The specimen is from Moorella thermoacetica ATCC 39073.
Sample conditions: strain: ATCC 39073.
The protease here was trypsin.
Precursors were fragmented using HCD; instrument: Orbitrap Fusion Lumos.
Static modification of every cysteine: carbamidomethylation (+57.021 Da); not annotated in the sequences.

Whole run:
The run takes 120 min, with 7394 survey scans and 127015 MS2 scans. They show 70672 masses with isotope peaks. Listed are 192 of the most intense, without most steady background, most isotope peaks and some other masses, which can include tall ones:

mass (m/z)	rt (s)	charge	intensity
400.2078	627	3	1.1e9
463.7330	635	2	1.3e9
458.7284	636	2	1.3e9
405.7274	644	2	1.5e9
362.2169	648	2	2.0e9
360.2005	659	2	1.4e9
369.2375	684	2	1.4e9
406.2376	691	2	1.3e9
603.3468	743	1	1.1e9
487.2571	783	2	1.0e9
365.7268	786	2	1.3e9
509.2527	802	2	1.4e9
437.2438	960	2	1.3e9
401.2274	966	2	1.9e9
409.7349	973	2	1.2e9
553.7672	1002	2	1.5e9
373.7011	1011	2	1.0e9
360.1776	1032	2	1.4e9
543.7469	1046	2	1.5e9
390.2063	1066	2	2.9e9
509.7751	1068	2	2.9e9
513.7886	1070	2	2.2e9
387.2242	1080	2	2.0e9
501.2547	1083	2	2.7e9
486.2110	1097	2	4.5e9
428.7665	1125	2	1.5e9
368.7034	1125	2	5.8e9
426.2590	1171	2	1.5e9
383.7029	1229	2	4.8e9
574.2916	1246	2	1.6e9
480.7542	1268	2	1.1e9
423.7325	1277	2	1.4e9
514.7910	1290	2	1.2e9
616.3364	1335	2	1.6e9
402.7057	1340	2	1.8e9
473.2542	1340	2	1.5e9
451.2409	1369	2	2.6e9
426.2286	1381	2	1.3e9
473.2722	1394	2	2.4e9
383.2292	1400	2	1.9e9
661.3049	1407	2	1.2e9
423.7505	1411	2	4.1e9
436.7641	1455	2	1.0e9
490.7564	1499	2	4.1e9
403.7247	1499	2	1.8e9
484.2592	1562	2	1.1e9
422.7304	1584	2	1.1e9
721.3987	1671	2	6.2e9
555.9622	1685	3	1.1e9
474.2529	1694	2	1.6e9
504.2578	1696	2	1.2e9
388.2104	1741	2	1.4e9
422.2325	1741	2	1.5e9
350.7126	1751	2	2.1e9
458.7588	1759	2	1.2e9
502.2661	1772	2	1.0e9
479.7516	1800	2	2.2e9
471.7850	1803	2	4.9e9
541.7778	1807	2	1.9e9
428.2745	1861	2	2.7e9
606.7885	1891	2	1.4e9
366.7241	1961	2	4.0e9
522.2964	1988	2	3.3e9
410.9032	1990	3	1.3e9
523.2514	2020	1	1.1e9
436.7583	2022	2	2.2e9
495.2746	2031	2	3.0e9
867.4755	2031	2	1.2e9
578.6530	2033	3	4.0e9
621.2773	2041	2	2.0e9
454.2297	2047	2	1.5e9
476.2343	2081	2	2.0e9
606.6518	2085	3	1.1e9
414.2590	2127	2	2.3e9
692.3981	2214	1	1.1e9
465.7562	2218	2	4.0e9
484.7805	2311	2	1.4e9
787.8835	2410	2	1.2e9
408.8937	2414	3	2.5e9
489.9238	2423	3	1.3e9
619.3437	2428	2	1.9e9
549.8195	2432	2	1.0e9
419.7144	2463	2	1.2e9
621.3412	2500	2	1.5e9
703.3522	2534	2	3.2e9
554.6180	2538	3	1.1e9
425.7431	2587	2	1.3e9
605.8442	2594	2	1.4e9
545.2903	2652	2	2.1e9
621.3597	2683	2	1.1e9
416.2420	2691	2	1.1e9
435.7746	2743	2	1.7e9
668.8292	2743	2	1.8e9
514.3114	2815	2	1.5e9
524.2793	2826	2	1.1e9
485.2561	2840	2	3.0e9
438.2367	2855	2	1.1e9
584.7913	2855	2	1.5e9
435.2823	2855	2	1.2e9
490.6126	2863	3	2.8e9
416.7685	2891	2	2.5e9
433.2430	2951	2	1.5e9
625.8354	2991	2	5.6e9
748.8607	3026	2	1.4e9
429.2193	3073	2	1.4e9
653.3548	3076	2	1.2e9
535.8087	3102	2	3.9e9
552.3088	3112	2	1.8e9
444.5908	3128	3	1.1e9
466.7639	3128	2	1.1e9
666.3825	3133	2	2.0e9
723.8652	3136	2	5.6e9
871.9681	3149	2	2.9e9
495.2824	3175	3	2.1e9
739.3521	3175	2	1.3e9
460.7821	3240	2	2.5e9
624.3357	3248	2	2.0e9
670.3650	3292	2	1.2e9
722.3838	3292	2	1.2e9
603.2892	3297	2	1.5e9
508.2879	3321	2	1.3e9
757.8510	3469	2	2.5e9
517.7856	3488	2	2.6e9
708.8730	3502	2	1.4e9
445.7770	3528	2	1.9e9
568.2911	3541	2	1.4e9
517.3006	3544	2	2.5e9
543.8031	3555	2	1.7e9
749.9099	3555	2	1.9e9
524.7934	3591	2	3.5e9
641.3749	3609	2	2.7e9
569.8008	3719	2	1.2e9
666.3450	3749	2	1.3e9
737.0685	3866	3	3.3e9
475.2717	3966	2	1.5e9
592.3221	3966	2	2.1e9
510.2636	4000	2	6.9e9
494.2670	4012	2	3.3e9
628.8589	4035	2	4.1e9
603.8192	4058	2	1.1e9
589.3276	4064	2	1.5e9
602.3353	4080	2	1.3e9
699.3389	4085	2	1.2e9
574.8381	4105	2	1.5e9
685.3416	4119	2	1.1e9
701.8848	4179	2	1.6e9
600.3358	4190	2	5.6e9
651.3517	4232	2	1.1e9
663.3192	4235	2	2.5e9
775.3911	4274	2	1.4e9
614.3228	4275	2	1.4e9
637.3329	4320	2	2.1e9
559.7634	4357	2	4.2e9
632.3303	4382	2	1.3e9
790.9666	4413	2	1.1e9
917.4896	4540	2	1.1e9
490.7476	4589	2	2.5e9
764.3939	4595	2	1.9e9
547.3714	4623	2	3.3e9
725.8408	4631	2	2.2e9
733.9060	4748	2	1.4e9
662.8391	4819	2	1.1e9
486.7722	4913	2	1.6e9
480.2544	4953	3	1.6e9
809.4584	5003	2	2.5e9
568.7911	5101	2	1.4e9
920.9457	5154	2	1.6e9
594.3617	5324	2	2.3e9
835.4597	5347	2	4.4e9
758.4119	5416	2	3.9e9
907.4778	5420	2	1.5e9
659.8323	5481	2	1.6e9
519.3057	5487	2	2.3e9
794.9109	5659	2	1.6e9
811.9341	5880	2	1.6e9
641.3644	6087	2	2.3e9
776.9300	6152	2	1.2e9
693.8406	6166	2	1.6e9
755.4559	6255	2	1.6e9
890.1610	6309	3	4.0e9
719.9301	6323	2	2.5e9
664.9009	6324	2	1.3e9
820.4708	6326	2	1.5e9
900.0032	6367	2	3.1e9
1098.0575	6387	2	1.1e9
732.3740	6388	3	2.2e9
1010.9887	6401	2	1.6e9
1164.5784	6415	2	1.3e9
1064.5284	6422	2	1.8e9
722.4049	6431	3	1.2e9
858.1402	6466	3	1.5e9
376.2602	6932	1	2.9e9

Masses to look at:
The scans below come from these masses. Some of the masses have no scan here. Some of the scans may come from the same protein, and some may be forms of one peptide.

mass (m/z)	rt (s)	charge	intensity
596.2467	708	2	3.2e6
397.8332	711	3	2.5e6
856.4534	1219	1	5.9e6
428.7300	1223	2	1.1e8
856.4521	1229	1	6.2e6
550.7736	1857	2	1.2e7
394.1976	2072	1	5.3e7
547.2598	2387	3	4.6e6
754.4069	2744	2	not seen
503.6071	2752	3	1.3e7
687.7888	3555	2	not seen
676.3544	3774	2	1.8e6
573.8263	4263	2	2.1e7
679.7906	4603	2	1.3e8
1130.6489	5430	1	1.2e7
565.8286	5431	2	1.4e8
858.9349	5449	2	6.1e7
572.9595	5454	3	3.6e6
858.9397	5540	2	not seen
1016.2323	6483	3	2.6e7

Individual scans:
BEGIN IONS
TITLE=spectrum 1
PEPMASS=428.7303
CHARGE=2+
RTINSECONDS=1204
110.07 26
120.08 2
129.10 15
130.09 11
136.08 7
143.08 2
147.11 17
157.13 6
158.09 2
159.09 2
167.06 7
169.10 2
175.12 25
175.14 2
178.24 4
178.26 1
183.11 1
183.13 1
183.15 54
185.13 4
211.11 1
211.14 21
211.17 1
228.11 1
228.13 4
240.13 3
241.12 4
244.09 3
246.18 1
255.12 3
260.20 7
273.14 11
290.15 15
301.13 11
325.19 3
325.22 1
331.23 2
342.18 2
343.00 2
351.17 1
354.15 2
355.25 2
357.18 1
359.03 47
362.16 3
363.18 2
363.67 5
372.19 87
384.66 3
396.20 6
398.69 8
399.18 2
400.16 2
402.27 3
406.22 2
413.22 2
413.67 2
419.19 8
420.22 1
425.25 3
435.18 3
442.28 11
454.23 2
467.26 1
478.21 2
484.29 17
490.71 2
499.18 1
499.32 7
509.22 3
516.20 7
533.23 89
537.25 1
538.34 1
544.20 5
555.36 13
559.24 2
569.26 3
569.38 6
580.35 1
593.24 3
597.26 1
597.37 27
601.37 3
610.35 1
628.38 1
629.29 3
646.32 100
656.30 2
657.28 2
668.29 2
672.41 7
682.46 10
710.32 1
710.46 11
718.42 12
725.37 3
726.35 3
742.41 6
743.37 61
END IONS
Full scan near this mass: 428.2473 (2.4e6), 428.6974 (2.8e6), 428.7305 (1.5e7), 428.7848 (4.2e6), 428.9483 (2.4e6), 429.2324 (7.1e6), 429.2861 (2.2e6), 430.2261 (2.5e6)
Top hit: LPLNEDR, 0.99
From: 4Fe-4S ferredoxin, iron-sulfur binding protein (Moth_1194, Q2RJ81)
Matched peaks:
ion	m/z
y1-NH3	158.09
y1	175.12
a2	183.15
b2	211.14
int(NE)	244.09
y2	290.15
int(PLN)	325.19
y6-H2O++	363.18
y6-NH3++	363.67
y6++	372.19
y3	419.19
prec-NH3++	420.22
y4-NH3	516.20
y4	533.23
int(PLNED)	569.26
y5-NH3	629.29
y5	646.32
y6-NH3	726.35
y6	743.37
Likely interfering peptide: INEPAAIK (2+, m/z 428.25): y1 147.11, b2 228.13, y2 260.20, y3 331.23, b3 357.18, y4 402.27, b4 454.23, y5 499.32, y7 742.41

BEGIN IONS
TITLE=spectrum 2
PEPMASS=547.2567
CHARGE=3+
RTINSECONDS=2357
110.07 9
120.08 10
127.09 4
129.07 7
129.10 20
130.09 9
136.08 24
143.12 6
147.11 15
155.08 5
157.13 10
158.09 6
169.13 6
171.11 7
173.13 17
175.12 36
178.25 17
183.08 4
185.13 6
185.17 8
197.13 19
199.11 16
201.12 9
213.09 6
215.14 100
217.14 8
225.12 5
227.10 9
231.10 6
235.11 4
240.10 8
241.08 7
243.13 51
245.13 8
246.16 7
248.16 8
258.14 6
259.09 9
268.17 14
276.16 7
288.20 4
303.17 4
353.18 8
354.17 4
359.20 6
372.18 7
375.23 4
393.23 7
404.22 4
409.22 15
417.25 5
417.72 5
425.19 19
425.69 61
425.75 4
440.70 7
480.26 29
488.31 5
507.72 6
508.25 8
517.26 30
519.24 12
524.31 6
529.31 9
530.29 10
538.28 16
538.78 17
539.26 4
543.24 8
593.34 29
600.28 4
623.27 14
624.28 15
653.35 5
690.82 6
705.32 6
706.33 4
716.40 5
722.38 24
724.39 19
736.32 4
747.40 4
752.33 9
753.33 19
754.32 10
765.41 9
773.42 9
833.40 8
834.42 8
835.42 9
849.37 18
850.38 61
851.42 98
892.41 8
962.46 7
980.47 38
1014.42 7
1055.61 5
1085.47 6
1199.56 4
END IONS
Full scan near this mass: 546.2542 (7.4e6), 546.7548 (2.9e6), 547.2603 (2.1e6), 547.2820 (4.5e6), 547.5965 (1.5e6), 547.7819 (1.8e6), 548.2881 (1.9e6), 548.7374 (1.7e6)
Top hit: LEQALADGHWDQEK, 0.90
From: 4Fe-4S ferredoxin, iron-sulfur binding protein (Moth_1194, Q2RJ81)
Matched peaks:
ion	m/z
imm. H	110.07
y1-H2O	129.10
y1-NH3	130.09
y1	147.11
a2	215.14
b2-H2O	225.12
b2	243.13
y2-H2O	258.14
y2	276.16
b3-H2O	353.18
b3-NH3	354.17
y3	404.22
y8++	507.72
y4	519.24
y9++	543.24
y5	705.32
y8	1014.42
y9	1085.47

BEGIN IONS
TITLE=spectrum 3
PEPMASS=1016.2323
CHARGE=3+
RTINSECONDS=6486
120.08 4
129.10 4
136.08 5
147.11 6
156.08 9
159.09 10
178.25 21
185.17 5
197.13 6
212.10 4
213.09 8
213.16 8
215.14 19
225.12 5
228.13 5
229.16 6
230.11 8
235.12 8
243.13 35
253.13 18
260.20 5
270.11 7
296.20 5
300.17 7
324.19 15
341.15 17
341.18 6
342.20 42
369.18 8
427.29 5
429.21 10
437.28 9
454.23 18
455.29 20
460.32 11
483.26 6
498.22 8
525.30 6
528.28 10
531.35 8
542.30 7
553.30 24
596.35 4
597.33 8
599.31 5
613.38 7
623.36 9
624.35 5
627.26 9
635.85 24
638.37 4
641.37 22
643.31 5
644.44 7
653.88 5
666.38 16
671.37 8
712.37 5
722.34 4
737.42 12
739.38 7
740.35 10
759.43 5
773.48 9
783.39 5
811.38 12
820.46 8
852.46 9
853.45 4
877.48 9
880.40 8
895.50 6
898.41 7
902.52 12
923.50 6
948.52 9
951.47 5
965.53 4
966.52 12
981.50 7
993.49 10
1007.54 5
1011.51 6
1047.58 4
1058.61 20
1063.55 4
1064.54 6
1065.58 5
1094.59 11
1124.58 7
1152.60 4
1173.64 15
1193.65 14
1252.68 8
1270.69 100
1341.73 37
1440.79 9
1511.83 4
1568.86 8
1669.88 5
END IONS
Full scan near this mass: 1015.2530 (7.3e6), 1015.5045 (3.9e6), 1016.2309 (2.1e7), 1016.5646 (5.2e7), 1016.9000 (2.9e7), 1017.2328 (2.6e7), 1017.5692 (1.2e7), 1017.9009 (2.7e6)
Top hit: ELVLWPDQLVLATGAVAPDGVEELASLLK, 0.99
From: 4Fe-4S ferredoxin, iron-sulfur binding protein (Moth_1194, Q2RJ81)
Matched peaks:
ion	m/z
y1-H2O	129.10
y1	147.11
imm. W	159.09
int(LV-CO)	185.17
int(ATG-H2O)	212.10
int(PD)	213.09
int(LV)	213.16
a2	215.14
b2-H2O	225.12
int(GAV)	228.13
int(ATG)	230.11
b2	243.13
y2	260.20
int(PDG)	270.11
int(LW)	300.17
b3-H2O	324.19
int(PDQ)	341.15
b3	342.20
int(PDGV)	369.18
a4	427.29
b4-H2O	437.28
int(PDQL)	454.23
b4	455.29
y4	460.32
int(PDGVE)	498.22
y5	531.35
int(PDQLV)	553.30
a5	613.38
b5-H2O	623.36
int(PDGVEE)	627.26
y12++	635.85
b5	641.37
y6	644.44
int(PDQLVL)	666.38
y13++	671.37
y7	773.48
b7	853.45
y8	902.52
b8	981.50
y10	1058.61
b9	1094.59
y11	1173.64
b10	1193.65
y12-H2O	1252.68
y12	1270.69
y13	1341.73
y14	1440.79
y15	1511.83
y16	1568.86
y17	1669.88

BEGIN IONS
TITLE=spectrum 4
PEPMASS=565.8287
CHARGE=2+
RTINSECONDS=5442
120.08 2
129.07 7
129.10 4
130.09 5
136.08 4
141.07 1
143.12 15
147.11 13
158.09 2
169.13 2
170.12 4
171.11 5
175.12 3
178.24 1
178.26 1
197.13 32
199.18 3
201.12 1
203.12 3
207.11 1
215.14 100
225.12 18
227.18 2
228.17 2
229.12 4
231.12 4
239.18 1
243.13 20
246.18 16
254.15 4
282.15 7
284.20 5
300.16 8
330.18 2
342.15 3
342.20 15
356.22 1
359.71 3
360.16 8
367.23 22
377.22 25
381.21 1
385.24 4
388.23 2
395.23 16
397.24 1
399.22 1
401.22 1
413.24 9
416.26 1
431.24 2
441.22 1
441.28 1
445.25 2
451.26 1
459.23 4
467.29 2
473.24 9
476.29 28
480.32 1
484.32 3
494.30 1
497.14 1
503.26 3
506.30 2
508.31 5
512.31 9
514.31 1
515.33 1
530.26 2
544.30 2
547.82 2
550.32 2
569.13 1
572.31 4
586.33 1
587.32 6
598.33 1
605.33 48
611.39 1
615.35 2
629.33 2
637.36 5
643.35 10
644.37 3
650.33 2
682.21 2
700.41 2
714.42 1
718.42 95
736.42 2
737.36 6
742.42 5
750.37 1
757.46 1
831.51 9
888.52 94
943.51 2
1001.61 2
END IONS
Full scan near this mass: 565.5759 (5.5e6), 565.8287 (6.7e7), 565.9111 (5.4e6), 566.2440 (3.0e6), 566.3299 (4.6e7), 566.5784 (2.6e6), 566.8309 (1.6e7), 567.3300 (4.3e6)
Top hit: EIGLLEVMVK, 0.99
From: 4Fe-4S ferredoxin, iron-sulfur binding protein (Moth_1194, Q2RJ81)
Matched peaks:
ion	m/z
y1-H2O	129.10
y1-NH3	130.09
int(IG-CO)	143.12
y1	147.11
int(IG)	171.11
int(LL-CO)	199.18
int(EV-CO)	201.12
int(VM-CO)	203.12
a2	215.14
b2-H2O	225.12
int(LL)	227.18
y2-H2O	228.17
int(EV)	229.12
int(VM)	231.12
b2	243.13
y2	246.18
b3-H2O	282.15
int(IGL)	284.20
b3	300.16
int(VMV)	330.18
int(EVM-H2O)	342.15
int(LEV)	342.20
int(LLE)	356.22
y6++	359.71
int(EVM)	360.16
y3	377.22
a4	385.24
b4-H2O	395.23
b4	413.24
y7++	416.26
int(EVMV)	459.23
int(LEVM)	473.24
y4	476.29
b5-H2O	508.31
y5-H2O	587.32
y5	605.33
b6-H2O	637.36
y6-H2O	700.41
y6	718.42
b7-H2O	736.42
y7	831.51
y8	888.52
y9	1001.61

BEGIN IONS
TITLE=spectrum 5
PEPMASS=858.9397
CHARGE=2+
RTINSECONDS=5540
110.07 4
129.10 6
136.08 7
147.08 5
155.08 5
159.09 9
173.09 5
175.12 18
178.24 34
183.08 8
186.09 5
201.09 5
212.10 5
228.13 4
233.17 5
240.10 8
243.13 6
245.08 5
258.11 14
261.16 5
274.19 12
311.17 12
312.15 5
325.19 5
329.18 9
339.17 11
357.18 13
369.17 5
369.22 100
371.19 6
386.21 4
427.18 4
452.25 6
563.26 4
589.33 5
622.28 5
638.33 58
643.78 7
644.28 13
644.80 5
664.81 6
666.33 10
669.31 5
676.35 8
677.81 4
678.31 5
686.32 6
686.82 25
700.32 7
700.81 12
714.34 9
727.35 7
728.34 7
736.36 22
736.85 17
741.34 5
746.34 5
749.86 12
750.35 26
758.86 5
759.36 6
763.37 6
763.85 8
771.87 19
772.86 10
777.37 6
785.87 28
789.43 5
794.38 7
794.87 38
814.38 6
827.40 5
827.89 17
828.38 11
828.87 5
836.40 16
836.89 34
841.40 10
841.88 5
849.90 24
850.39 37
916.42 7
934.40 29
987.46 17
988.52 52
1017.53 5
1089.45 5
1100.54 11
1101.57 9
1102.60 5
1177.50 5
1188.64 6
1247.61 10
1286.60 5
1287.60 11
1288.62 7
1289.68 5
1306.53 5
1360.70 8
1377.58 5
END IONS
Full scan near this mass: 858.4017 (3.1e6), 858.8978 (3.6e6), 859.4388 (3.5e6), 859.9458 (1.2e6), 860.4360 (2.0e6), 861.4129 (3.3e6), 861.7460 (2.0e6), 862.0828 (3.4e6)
Top hit: EAGVLFIAYDPGDPPR, 0.90
From: 4Fe-4S ferredoxin, iron-sulfur binding protein (Moth_1194, Q2RJ81)
Matched peaks:
ion	m/z
imm. Y	136.08
a2	173.09
y1	175.12
b2-H2O	183.08
b2	201.09
int(AGV)	228.13
b3-H2O	240.10
b3	258.11
a4	329.18
b4-H2O	339.17
b4	357.18
y3	369.22
b5-H2O	452.25
y6	638.33
y8	916.42
y9	987.46
y10	1100.54
y11	1247.61
y12	1360.70

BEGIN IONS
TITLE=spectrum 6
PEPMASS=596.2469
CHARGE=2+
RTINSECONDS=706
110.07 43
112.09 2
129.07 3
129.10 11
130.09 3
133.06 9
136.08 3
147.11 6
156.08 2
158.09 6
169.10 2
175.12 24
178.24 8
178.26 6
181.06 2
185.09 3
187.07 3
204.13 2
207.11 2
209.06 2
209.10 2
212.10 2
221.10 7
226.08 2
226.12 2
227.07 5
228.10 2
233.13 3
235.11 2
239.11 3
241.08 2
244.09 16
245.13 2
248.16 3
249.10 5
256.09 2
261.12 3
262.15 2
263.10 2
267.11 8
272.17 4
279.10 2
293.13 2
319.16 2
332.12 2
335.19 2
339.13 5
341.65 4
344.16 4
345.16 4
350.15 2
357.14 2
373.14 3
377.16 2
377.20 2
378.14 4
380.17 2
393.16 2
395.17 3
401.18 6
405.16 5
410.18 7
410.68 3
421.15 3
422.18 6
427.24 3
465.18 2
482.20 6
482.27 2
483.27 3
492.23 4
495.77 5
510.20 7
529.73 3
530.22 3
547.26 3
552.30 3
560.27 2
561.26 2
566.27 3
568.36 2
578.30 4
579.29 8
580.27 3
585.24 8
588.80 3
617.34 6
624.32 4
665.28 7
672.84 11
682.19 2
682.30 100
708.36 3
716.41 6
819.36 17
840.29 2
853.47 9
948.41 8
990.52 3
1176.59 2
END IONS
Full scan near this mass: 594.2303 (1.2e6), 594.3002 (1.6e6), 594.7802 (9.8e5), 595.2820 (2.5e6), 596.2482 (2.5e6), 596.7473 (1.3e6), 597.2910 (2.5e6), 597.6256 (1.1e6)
Top hit: DQEHPYCSR, 0.99
From: 4Fe-4S ferredoxin, iron-sulfur binding protein (Moth_1194, Q2RJ81)
Matched peaks:
ion	m/z
imm. H	110.07
imm. R-NH3	112.09
imm. Y	136.08
y1-NH3	158.09
y1	175.12
b2-H2O	226.08
b2-NH3	227.07
int(PY-CO)	233.13
int(EH-CO)	239.11
b2	244.09
y2-NH3	245.13
int(EH-H2O)	249.10
int(PY)	261.12
y2	262.15
int(EH)	267.11
y5++	341.65
b3	373.14
int(QEH-H2O)	377.16
int(QEH)	395.17
y6-H2O++	401.18
y3-NH3	405.16
y6++	410.18
int(PYC)	421.15
y3	422.18
a4	482.20
b4	510.20
y8-H2O++	529.73
y8-NH3++	530.22
y4	585.24
y5-NH3	665.28
y5	682.30
y6	819.36
y7	948.41

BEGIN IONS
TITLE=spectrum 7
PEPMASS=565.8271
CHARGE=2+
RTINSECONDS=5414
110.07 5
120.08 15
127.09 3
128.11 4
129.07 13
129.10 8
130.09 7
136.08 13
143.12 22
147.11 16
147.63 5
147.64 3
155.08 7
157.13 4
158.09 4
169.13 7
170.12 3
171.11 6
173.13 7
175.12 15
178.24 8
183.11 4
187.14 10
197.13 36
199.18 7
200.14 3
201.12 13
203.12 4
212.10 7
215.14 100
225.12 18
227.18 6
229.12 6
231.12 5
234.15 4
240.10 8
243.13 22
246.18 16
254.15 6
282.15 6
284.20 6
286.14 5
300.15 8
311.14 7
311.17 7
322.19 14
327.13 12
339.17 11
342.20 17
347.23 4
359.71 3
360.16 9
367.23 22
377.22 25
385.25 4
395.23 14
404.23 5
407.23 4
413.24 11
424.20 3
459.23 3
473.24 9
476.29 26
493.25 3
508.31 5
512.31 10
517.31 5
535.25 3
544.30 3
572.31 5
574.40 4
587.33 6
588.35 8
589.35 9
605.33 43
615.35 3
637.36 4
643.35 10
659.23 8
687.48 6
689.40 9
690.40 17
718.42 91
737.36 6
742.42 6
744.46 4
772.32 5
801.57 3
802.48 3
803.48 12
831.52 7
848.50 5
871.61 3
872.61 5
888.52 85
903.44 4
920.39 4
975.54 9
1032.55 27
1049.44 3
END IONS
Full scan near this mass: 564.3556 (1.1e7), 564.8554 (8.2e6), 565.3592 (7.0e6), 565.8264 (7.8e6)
The same precursor as scan 4 and at about the same time. Recurring here: that scan's y1, y2, y3, y4, y5, y6, y6++ and y8.
Top hit: EIGLLEVMVK, 0.99
From: 4Fe-4S ferredoxin, iron-sulfur binding protein (Moth_1194, Q2RJ81)
Matched peaks:
ion	m/z
y1-H2O	129.10
y1-NH3	130.09
int(IG-CO)	143.12
y1	147.11
int(IG)	171.11
int(LL-CO)	199.18
int(EV-CO)	201.12
int(VM-CO)	203.12
a2	215.14
b2-H2O	225.12
int(LL)	227.18
int(EV)	229.12
int(VM)	231.12
b2	243.13
y2	246.18
b3-H2O	282.15
int(IGL)	284.20
b3	300.15
int(LEV)	342.20
y6++	359.71
int(EVM)	360.16
y3	377.22
a4	385.25
b4-H2O	395.23
b4	413.24
int(EVMV)	459.23
int(LEVM)	473.24
y4	476.29
b5-H2O	508.31
y5-H2O	587.33
y5	605.33
b6-H2O	637.36
y6	718.42
y8	888.52

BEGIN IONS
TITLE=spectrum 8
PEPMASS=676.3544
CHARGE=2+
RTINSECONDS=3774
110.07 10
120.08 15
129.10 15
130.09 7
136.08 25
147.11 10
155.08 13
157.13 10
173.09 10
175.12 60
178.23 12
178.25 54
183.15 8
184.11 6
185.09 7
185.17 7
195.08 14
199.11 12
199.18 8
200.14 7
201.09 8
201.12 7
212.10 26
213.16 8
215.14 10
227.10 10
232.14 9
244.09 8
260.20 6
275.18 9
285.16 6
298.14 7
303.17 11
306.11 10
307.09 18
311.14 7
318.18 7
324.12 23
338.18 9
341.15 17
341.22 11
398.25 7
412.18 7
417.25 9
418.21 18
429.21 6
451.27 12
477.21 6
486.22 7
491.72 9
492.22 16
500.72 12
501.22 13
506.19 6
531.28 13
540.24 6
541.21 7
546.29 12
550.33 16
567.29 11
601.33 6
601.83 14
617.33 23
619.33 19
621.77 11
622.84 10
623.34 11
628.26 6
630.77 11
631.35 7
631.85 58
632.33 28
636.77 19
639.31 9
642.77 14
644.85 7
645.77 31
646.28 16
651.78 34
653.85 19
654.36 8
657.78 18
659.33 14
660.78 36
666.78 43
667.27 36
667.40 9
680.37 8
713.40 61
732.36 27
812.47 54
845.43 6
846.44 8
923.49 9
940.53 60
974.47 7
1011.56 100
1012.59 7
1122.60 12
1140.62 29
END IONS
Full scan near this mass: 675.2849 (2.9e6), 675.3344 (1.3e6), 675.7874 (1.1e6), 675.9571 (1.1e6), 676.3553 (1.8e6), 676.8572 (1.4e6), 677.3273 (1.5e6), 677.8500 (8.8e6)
Top hit: NPEAQVYVLYR, 0.99
From: 4Fe-4S ferredoxin, iron-sulfur binding protein (Moth_1194, Q2RJ81)
Matched peaks:
ion	m/z
imm. Y	136.08
y1	175.12
a2	184.11
b2-NH3	195.08
b2	212.10
int(PEA)	298.14
b3-NH3	324.12
y2	338.18
b3	341.15
b4	412.18
y3	451.27
b5	540.24
y4	550.33
y10++	619.33
b6	639.31
y5	713.40
y6	812.47
y7-NH3	923.49
y7	940.53
y8	1011.56
y9-H2O	1122.60
y9	1140.62

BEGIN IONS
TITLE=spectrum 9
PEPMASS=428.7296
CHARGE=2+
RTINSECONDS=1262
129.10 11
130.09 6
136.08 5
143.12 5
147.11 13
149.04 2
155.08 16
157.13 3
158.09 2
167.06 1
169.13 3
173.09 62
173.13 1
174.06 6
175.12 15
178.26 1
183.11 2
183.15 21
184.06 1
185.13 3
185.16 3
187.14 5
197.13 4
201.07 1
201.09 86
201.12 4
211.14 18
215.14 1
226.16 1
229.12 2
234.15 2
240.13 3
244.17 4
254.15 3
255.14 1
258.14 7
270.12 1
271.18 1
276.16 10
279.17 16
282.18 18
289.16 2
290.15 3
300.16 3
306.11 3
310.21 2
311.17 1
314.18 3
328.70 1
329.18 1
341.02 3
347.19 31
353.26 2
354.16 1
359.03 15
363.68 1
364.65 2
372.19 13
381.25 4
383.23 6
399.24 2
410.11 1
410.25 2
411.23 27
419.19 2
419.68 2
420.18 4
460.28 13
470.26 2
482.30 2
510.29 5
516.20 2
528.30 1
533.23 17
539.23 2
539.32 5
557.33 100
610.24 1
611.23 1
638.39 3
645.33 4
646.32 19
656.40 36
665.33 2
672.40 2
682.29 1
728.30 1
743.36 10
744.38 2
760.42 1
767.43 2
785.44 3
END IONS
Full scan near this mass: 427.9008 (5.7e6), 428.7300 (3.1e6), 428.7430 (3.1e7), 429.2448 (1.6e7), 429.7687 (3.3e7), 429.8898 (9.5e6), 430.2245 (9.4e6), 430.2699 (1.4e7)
Same precursor as scan 1. Shared peaks include scan 1's b2, y1, y2, y3, y4, y5 and y6++.
Top hit: LPLNEDR, 0.99
From: 4Fe-4S ferredoxin, iron-sulfur binding protein (Moth_1194, Q2RJ81)
Matched peaks:
ion	m/z
y1-NH3	158.09
y1	175.12
a2	183.15
b2	211.14
y2	290.15
y6-NH3++	363.68
y6++	372.19
y3	419.19
y4-NH3	516.20
y4	533.23
y5	646.32
Likely interfering peptide: AEVPLAEK (2+, m/z 428.74): y1 147.11, b2 201.09, y2 276.16, b3 300.16, y3 347.19, y4 460.28, b5 510.29, y5 557.33, y6 656.40, y7 785.44

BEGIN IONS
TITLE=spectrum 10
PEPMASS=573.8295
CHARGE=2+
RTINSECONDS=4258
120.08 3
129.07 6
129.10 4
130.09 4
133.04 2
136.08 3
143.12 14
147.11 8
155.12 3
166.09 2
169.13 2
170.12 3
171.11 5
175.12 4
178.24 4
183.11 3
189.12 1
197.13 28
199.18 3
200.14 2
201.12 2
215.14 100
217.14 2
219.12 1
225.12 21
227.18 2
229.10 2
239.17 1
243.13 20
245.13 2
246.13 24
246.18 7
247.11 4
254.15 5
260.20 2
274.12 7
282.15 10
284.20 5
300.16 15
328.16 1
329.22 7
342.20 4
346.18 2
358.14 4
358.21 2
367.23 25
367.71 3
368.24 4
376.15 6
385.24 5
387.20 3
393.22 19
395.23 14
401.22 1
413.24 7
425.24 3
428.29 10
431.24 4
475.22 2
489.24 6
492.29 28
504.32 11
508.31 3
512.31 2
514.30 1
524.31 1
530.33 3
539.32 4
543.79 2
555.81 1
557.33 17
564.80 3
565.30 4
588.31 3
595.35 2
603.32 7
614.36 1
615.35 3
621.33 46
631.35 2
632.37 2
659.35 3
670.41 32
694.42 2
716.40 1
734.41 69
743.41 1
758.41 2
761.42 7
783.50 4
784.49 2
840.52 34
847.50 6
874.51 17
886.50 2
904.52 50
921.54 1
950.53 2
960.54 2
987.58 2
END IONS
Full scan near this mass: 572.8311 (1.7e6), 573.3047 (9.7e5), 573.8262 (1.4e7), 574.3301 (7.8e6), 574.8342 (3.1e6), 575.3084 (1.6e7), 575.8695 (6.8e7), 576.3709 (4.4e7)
Compared with scan 4, this peptide measures about 16.00 Da heavier. Shared peaks include scan 4's b2, b3, b4, y1 and y2. Moved by the same mass, divided by the ion's charge: scan 4's y3 to 393.22, y4 to 492.29, y5 to 621.33, y6 to 734.41, y6++ to 367.71.
Top hit: EIGLLEVM(ox)VK, 0.90
From: 4Fe-4S ferredoxin, iron-sulfur binding protein (Moth_1194, Q2RJ81)
Matched peaks:
ion	m/z
y1-H2O	129.10
y1-NH3	130.09
int(IG-CO)	143.12
y1	147.11
int(IG)	171.11
int(LL-CO)	199.18
a2	215.14
int(VM(ox)-CO)	219.12
b2-H2O	225.12
int(LL)	227.18
b2	243.13
y2	246.18
int(VM(ox))	247.11
b3-H2O	282.15
int(IGL)	284.20
b3	300.16
y3-CH4SO	329.22
int(LEV)	342.20
int(VM(ox)V)	346.18
int(EVM(ox)-H2O)	358.14
y6++	367.71
int(EVM(ox))	376.15
a4	385.24
y3	393.22
b4-H2O	395.23
b4	413.24
y4-CH4SO	428.29
int(EVM(ox)V)	475.22
int(LEVM(ox))	489.24
y4	492.29
b5-H2O	508.31
y5-CH4SO	557.33
y5-H2O	603.32
y5	621.33
y6-CH4SO	670.41
y6-H2O	716.40
y6	734.41
y7-CH4SO	783.50
y8-CH4SO	840.52
y7	847.50
y8	904.52

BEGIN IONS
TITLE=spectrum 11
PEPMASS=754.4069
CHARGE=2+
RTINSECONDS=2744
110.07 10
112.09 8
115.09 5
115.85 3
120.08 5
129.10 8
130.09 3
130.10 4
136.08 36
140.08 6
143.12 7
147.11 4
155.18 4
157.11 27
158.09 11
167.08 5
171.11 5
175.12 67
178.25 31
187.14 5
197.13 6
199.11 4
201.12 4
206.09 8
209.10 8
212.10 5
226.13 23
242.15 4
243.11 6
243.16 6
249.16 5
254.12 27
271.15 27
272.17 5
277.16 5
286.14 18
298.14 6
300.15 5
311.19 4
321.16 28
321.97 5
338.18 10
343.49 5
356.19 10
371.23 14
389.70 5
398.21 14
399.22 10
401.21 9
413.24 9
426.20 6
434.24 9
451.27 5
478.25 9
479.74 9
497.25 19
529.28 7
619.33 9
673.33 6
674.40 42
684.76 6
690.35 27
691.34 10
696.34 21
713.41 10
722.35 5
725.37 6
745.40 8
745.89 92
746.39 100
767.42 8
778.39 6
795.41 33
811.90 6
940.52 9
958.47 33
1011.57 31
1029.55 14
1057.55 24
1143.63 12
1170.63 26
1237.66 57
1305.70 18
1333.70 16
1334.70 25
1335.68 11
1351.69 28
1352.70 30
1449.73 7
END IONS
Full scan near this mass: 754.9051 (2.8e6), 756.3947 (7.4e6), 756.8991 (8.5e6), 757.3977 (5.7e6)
Compared with scan 8, this peptide measures about 156.10 Da heavier. Shared peaks include that scan's y1, y2, y3, y5, y7, y8 and y10++. Shifted by that mass: that scan's b3 to 497.25 (b4 here), b5 to 696.34 (b6 here), b6 to 795.41 (b7 here).
Top hit: RNPEAQVYVLYR, 0.99
From: 4Fe-4S ferredoxin, iron-sulfur binding protein (Moth_1194, Q2RJ81)
Matched peaks:
ion	m/z
imm. R-NH3	112.09
imm. Y	136.08
y1-H2O	157.11
y1-NH3	158.09
y1	175.12
int(NP)	212.10
a2	243.16
int(LY-CO)	249.16
b2-NH3	254.12
b2	271.15
int(LY)	277.16
int(PEA)	298.14
y2-NH3	321.16
y2	338.18
b7-NH3++	389.70
b7++	398.21
int(PEAQ)	426.20
y3-NH3	434.24
y3	451.27
b8++	479.74
b4	497.25
b9++	529.28
y10++	619.33
b6	696.34
y5	713.41
prec-H2O++	745.40
prec-NH3++	745.89
prec-NH3++ iso1	746.39
b7-NH3	778.39
b7	795.41
y7	940.52
b8	958.47
y8	1011.57
a9	1029.55
b9	1057.55
b10	1170.63
y10	1237.66
a11	1305.70
b11	1333.70
y11-NH3	1334.70
y11	1351.69
y11 iso1	1352.70

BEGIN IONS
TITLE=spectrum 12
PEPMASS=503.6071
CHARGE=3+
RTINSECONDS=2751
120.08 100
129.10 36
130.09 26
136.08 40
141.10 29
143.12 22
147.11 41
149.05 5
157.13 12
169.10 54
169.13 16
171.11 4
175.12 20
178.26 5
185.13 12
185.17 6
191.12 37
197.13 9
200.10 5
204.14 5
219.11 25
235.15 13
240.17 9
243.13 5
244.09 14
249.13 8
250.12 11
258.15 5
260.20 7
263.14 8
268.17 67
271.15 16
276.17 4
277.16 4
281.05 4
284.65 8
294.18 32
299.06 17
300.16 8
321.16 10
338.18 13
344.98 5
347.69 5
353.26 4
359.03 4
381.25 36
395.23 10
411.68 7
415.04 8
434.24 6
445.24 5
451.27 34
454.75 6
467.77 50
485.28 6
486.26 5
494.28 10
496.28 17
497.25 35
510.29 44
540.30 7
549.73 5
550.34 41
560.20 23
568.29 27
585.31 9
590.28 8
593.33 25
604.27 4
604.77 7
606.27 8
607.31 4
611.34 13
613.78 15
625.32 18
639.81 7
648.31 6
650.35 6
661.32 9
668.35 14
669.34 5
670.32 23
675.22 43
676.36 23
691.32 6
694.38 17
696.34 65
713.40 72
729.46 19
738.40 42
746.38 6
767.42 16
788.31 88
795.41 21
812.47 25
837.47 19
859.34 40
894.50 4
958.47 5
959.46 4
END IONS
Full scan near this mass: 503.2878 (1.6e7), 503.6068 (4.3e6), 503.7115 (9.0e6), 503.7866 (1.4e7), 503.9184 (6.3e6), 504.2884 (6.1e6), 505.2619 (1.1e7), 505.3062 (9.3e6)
Top hit: RNPEAQVYVLYR isolated at M+1, 0.99
From: 4Fe-4S ferredoxin, iron-sulfur binding protein (Moth_1194, Q2RJ81)
Matched peaks:
ion	m/z
imm. Y	136.08
y1	175.12
b4++	249.13
b2	271.15
b5++	284.65
y2-NH3	321.16
y2	338.18
y3-NH3	434.24
y3	451.27
b4	497.25
y4	550.34
b5	568.29
a6	668.35
b6	696.34
y5	713.40
a7	767.42
b7	795.41
y6	812.47
b8	958.47

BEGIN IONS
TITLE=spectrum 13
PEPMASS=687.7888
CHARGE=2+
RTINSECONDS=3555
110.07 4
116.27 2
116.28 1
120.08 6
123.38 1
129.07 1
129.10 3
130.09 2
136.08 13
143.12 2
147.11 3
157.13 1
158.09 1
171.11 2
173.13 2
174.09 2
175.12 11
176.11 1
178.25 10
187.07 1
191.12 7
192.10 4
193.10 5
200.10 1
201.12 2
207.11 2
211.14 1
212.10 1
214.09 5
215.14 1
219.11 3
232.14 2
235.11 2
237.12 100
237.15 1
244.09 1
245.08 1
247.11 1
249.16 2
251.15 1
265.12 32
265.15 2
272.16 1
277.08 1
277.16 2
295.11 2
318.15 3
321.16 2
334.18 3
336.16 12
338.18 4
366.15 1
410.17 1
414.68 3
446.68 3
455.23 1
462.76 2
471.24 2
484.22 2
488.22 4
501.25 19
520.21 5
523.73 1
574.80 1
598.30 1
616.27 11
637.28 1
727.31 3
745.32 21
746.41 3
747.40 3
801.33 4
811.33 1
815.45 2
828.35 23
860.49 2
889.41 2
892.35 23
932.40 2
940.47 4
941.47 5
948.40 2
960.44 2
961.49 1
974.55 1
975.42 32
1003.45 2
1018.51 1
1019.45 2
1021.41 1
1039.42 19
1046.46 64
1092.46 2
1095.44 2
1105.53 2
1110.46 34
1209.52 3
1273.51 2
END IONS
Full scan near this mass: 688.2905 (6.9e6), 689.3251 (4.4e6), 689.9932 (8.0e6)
Top hit: TYAFM(ox)EDYYR, 0.99
From: 4Fe-4S ferredoxin, iron-sulfur binding protein (Moth_1194, Q2RJ81)
Matched peaks:
ion	m/z
imm. F	120.08
imm. Y	136.08
y1-NH3	158.09
y1	175.12
int(AF-CO)	191.12
int(YA-CO)	207.11
int(AF)	219.11
int(YA)	235.11
a2	237.12
int(ED)	245.08
b2-H2O	247.11
b2	265.12
int(M(ox)E)	277.08
int(FM(ox))	295.11
b3-H2O	318.15
y2-NH3	321.16
b3	336.16
y2	338.18
int(AFM(ox))	366.15
y6-CH4SO++	414.68
y6++	446.68
y3-NH3	484.22
y7-CH4SO++	488.22
y3	501.25
y7++	520.21
y4	616.27
y5-H2O	727.31
y5	745.32
y6-CH4SO	828.35
y6	892.35
y7-CH4SO	975.42
y7-H2O	1021.41
y7	1039.42
y8-CH4SO	1046.46
y8-H2O	1092.46
y8	1110.46
y9-CH4SO	1209.52
y9	1273.51

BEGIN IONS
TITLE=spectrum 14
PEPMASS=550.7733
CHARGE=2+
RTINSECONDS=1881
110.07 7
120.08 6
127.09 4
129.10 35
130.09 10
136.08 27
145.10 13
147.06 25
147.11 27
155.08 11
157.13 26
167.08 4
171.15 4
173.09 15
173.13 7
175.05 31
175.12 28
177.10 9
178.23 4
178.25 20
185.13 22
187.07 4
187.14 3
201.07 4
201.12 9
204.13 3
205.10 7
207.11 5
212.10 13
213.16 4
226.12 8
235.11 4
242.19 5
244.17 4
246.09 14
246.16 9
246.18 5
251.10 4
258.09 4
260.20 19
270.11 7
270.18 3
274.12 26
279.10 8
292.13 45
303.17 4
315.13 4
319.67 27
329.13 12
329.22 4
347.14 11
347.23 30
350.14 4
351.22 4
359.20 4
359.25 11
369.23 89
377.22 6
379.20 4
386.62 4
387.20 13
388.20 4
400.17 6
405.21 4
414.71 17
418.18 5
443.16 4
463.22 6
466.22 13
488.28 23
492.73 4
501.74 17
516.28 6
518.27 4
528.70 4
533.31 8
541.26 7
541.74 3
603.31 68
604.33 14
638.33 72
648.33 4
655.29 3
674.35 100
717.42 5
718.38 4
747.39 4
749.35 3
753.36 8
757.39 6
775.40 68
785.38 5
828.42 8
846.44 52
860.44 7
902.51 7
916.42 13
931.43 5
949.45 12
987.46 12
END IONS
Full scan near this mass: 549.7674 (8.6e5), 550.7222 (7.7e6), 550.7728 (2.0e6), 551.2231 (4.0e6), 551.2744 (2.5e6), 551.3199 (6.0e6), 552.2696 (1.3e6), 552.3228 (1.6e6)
Against scan 5, this peptide measures about 616.33 Da lighter. Recurring here: scan 5's y1, y3, y6, y8 and y9.
Top hit: IAYDPGDPPR, 0.99
From: 4Fe-4S ferredoxin, iron-sulfur binding protein (Moth_1194, Q2RJ81)
Matched peaks:
ion	m/z
imm. Y	136.08
a2	157.13
y1	175.12
b2	185.13
int(DPG)	270.11
y6++	319.67
int(AYD)	350.14
y3-H2O	351.22
y3	369.23
b4	463.22
y6	638.33
y7	753.36
y8	916.42
y9	987.46

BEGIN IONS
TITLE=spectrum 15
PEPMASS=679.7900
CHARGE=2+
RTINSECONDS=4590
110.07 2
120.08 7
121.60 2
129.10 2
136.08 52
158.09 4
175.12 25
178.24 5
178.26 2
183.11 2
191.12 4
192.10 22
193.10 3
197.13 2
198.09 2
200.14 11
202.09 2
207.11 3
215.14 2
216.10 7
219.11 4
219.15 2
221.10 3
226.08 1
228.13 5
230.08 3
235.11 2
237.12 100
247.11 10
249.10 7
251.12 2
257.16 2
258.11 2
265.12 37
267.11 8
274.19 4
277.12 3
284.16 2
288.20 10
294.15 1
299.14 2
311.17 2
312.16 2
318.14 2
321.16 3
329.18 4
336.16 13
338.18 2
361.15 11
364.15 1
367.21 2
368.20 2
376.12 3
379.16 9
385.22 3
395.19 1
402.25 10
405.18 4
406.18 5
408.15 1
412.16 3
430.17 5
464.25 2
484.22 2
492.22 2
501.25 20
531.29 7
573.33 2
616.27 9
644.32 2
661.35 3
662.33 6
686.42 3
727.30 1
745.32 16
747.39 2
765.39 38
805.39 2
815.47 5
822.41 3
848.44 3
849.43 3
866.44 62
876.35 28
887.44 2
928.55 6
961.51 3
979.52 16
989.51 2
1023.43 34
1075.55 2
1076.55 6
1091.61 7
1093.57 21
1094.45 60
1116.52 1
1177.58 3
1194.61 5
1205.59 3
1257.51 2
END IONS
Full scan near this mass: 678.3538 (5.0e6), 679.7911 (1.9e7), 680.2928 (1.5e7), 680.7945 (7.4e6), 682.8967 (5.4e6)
Against scan 13, the neutral mass is about 16.00 Da lighter. Recurring here: that scan's b2, b3, y1, y2, y3, y4 and y5. Moved by the same mass: scan 13's y6 to 876.35, y7 to 1023.43, y8 to 1094.45.
Top hit: TYAFMEDYYR, 0.99
From: 4Fe-4S ferredoxin, iron-sulfur binding protein (Moth_1194, Q2RJ81)
Matched peaks:
ion	m/z
imm. F	120.08
imm. Y	136.08
y1-NH3	158.09
y1	175.12
int(AF-CO)	191.12
int(YA-CO)	207.11
int(AF)	219.11
int(YA)	235.11
a2	237.12
b2-H2O	247.11
b2	265.12
b3-H2O	318.14
y2-NH3	321.16
b3	336.16
y2	338.18
int(MED)	376.12
y6-NH3++	430.17
y3-NH3	484.22
y3	501.25
y4	616.27
y5-H2O	727.30
y5	745.32
y6	876.35
y7	1023.43
y8	1094.45
Likely interfering peptide: EHYLELVADLR (2+, m/z 679.36): b2 267.11, y2 288.20, y5 573.33, y6 686.42, y7 815.47, y8 928.55, y9 1091.61

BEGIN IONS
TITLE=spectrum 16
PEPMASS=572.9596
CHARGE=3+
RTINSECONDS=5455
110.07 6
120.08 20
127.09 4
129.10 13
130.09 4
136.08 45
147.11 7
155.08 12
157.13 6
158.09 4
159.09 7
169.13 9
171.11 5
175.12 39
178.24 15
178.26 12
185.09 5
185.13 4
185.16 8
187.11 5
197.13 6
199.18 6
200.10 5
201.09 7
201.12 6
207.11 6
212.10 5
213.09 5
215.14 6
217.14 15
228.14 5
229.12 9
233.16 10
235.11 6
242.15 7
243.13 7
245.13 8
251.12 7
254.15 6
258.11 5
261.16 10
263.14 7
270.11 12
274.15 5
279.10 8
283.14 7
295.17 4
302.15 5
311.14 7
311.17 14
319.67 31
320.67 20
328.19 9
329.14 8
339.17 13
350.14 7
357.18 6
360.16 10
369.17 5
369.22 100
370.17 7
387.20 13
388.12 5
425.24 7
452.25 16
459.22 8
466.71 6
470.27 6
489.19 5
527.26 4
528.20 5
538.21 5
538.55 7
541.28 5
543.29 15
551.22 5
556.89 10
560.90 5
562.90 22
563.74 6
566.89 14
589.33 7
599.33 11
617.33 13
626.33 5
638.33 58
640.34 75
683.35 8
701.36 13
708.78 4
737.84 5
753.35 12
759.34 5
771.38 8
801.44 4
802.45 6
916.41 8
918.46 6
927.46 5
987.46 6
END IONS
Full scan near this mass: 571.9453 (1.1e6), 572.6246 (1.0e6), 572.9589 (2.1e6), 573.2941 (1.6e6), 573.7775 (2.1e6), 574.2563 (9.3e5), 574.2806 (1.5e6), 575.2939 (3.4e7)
The same neutral mass as scan 5, in a different charge state. The peaks in common include scan 5's b2, b3, b4, y1, y3, y6, y8 and y9.
Top hit: EAGVLFIAYDPGDPPR, 0.99
From: 4Fe-4S ferredoxin, iron-sulfur binding protein (Moth_1194, Q2RJ81)
Matched peaks:
ion	m/z
imm. F	120.08
imm. Y	136.08
y1-NH3	158.09
y1	175.12
b2	201.09
int(AGV)	228.14
b3	258.11
int(DPG)	270.11
y6++	319.67
b4-H2O	339.17
int(AYD)	350.14
b4	357.18
y3	369.22
b5-H2O	452.25
b5	470.27
y5	541.28
b6-H2O	599.33
b6	617.33
y6	638.33
y7	753.35
b8	801.44
y8	916.41
y9	987.46

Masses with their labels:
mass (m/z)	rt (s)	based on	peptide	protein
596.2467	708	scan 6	DQEHPYCSR	4Fe-4S ferredoxin, iron-sulfur binding protein (Q2RJ81)
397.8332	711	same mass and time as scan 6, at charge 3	DQEHPYCSR	4Fe-4S ferredoxin, iron-sulfur binding protein (Q2RJ81)
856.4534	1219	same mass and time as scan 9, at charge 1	LPLNEDR	4Fe-4S ferredoxin, iron-sulfur binding protein (Q2RJ81)
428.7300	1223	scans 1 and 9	LPLNEDR	4Fe-4S ferredoxin, iron-sulfur binding protein (Q2RJ81)
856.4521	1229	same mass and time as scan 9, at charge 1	LPLNEDR	4Fe-4S ferredoxin, iron-sulfur binding protein (Q2RJ81)
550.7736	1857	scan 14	IAYDPGDPPR	4Fe-4S ferredoxin, iron-sulfur binding protein (Q2RJ81)
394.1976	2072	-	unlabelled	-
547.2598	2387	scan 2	LEQALADGHWDQEK	4Fe-4S ferredoxin, iron-sulfur binding protein (Q2RJ81)
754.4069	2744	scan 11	RNPEAQVYVLYR	4Fe-4S ferredoxin, iron-sulfur binding protein (Q2RJ81)
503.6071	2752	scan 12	RNPEAQVYVLYR isolated at M+1	4Fe-4S ferredoxin, iron-sulfur binding protein (Q2RJ81)
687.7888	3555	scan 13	TYAFM(ox)EDYYR	4Fe-4S ferredoxin, iron-sulfur binding protein (Q2RJ81)
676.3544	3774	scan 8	NPEAQVYVLYR	4Fe-4S ferredoxin, iron-sulfur binding protein (Q2RJ81)
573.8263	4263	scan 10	EIGLLEVM(ox)VK	4Fe-4S ferredoxin, iron-sulfur binding protein (Q2RJ81)
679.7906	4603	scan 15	TYAFMEDYYR	4Fe-4S ferredoxin, iron-sulfur binding protein (Q2RJ81)
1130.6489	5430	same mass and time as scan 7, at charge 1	EIGLLEVMVK	4Fe-4S ferredoxin, iron-sulfur binding protein (Q2RJ81)
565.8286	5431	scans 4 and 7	EIGLLEVMVK	4Fe-4S ferredoxin, iron-sulfur binding protein (Q2RJ81)
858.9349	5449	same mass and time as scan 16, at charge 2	EAGVLFIAYDPGDPPR	4Fe-4S ferredoxin, iron-sulfur binding protein (Q2RJ81)
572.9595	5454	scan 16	EAGVLFIAYDPGDPPR	4Fe-4S ferredoxin, iron-sulfur binding protein (Q2RJ81)
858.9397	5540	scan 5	EAGVLFIAYDPGDPPR	4Fe-4S ferredoxin, iron-sulfur binding protein (Q2RJ81)
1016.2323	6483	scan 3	ELVLWPDQLVLATGAVAPDGVEELASLLK	4Fe-4S ferredoxin, iron-sulfur binding protein (Q2RJ81)

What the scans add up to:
- Scans 1, 2, 3, 4, 5, 6, 7, 8, 9, 10, 11, 12, 13, 14, 15 and 16: 10 peptides of 4Fe-4S ferredoxin, iron-sulfur binding protein (Moth_1194, Q2RJ81). These scans cover residues 1203-1216, 1230-1238, 1254-1265, 1269-1278, 1282-1297, 1302-1311 and 1318-1353 of its 1487 residues.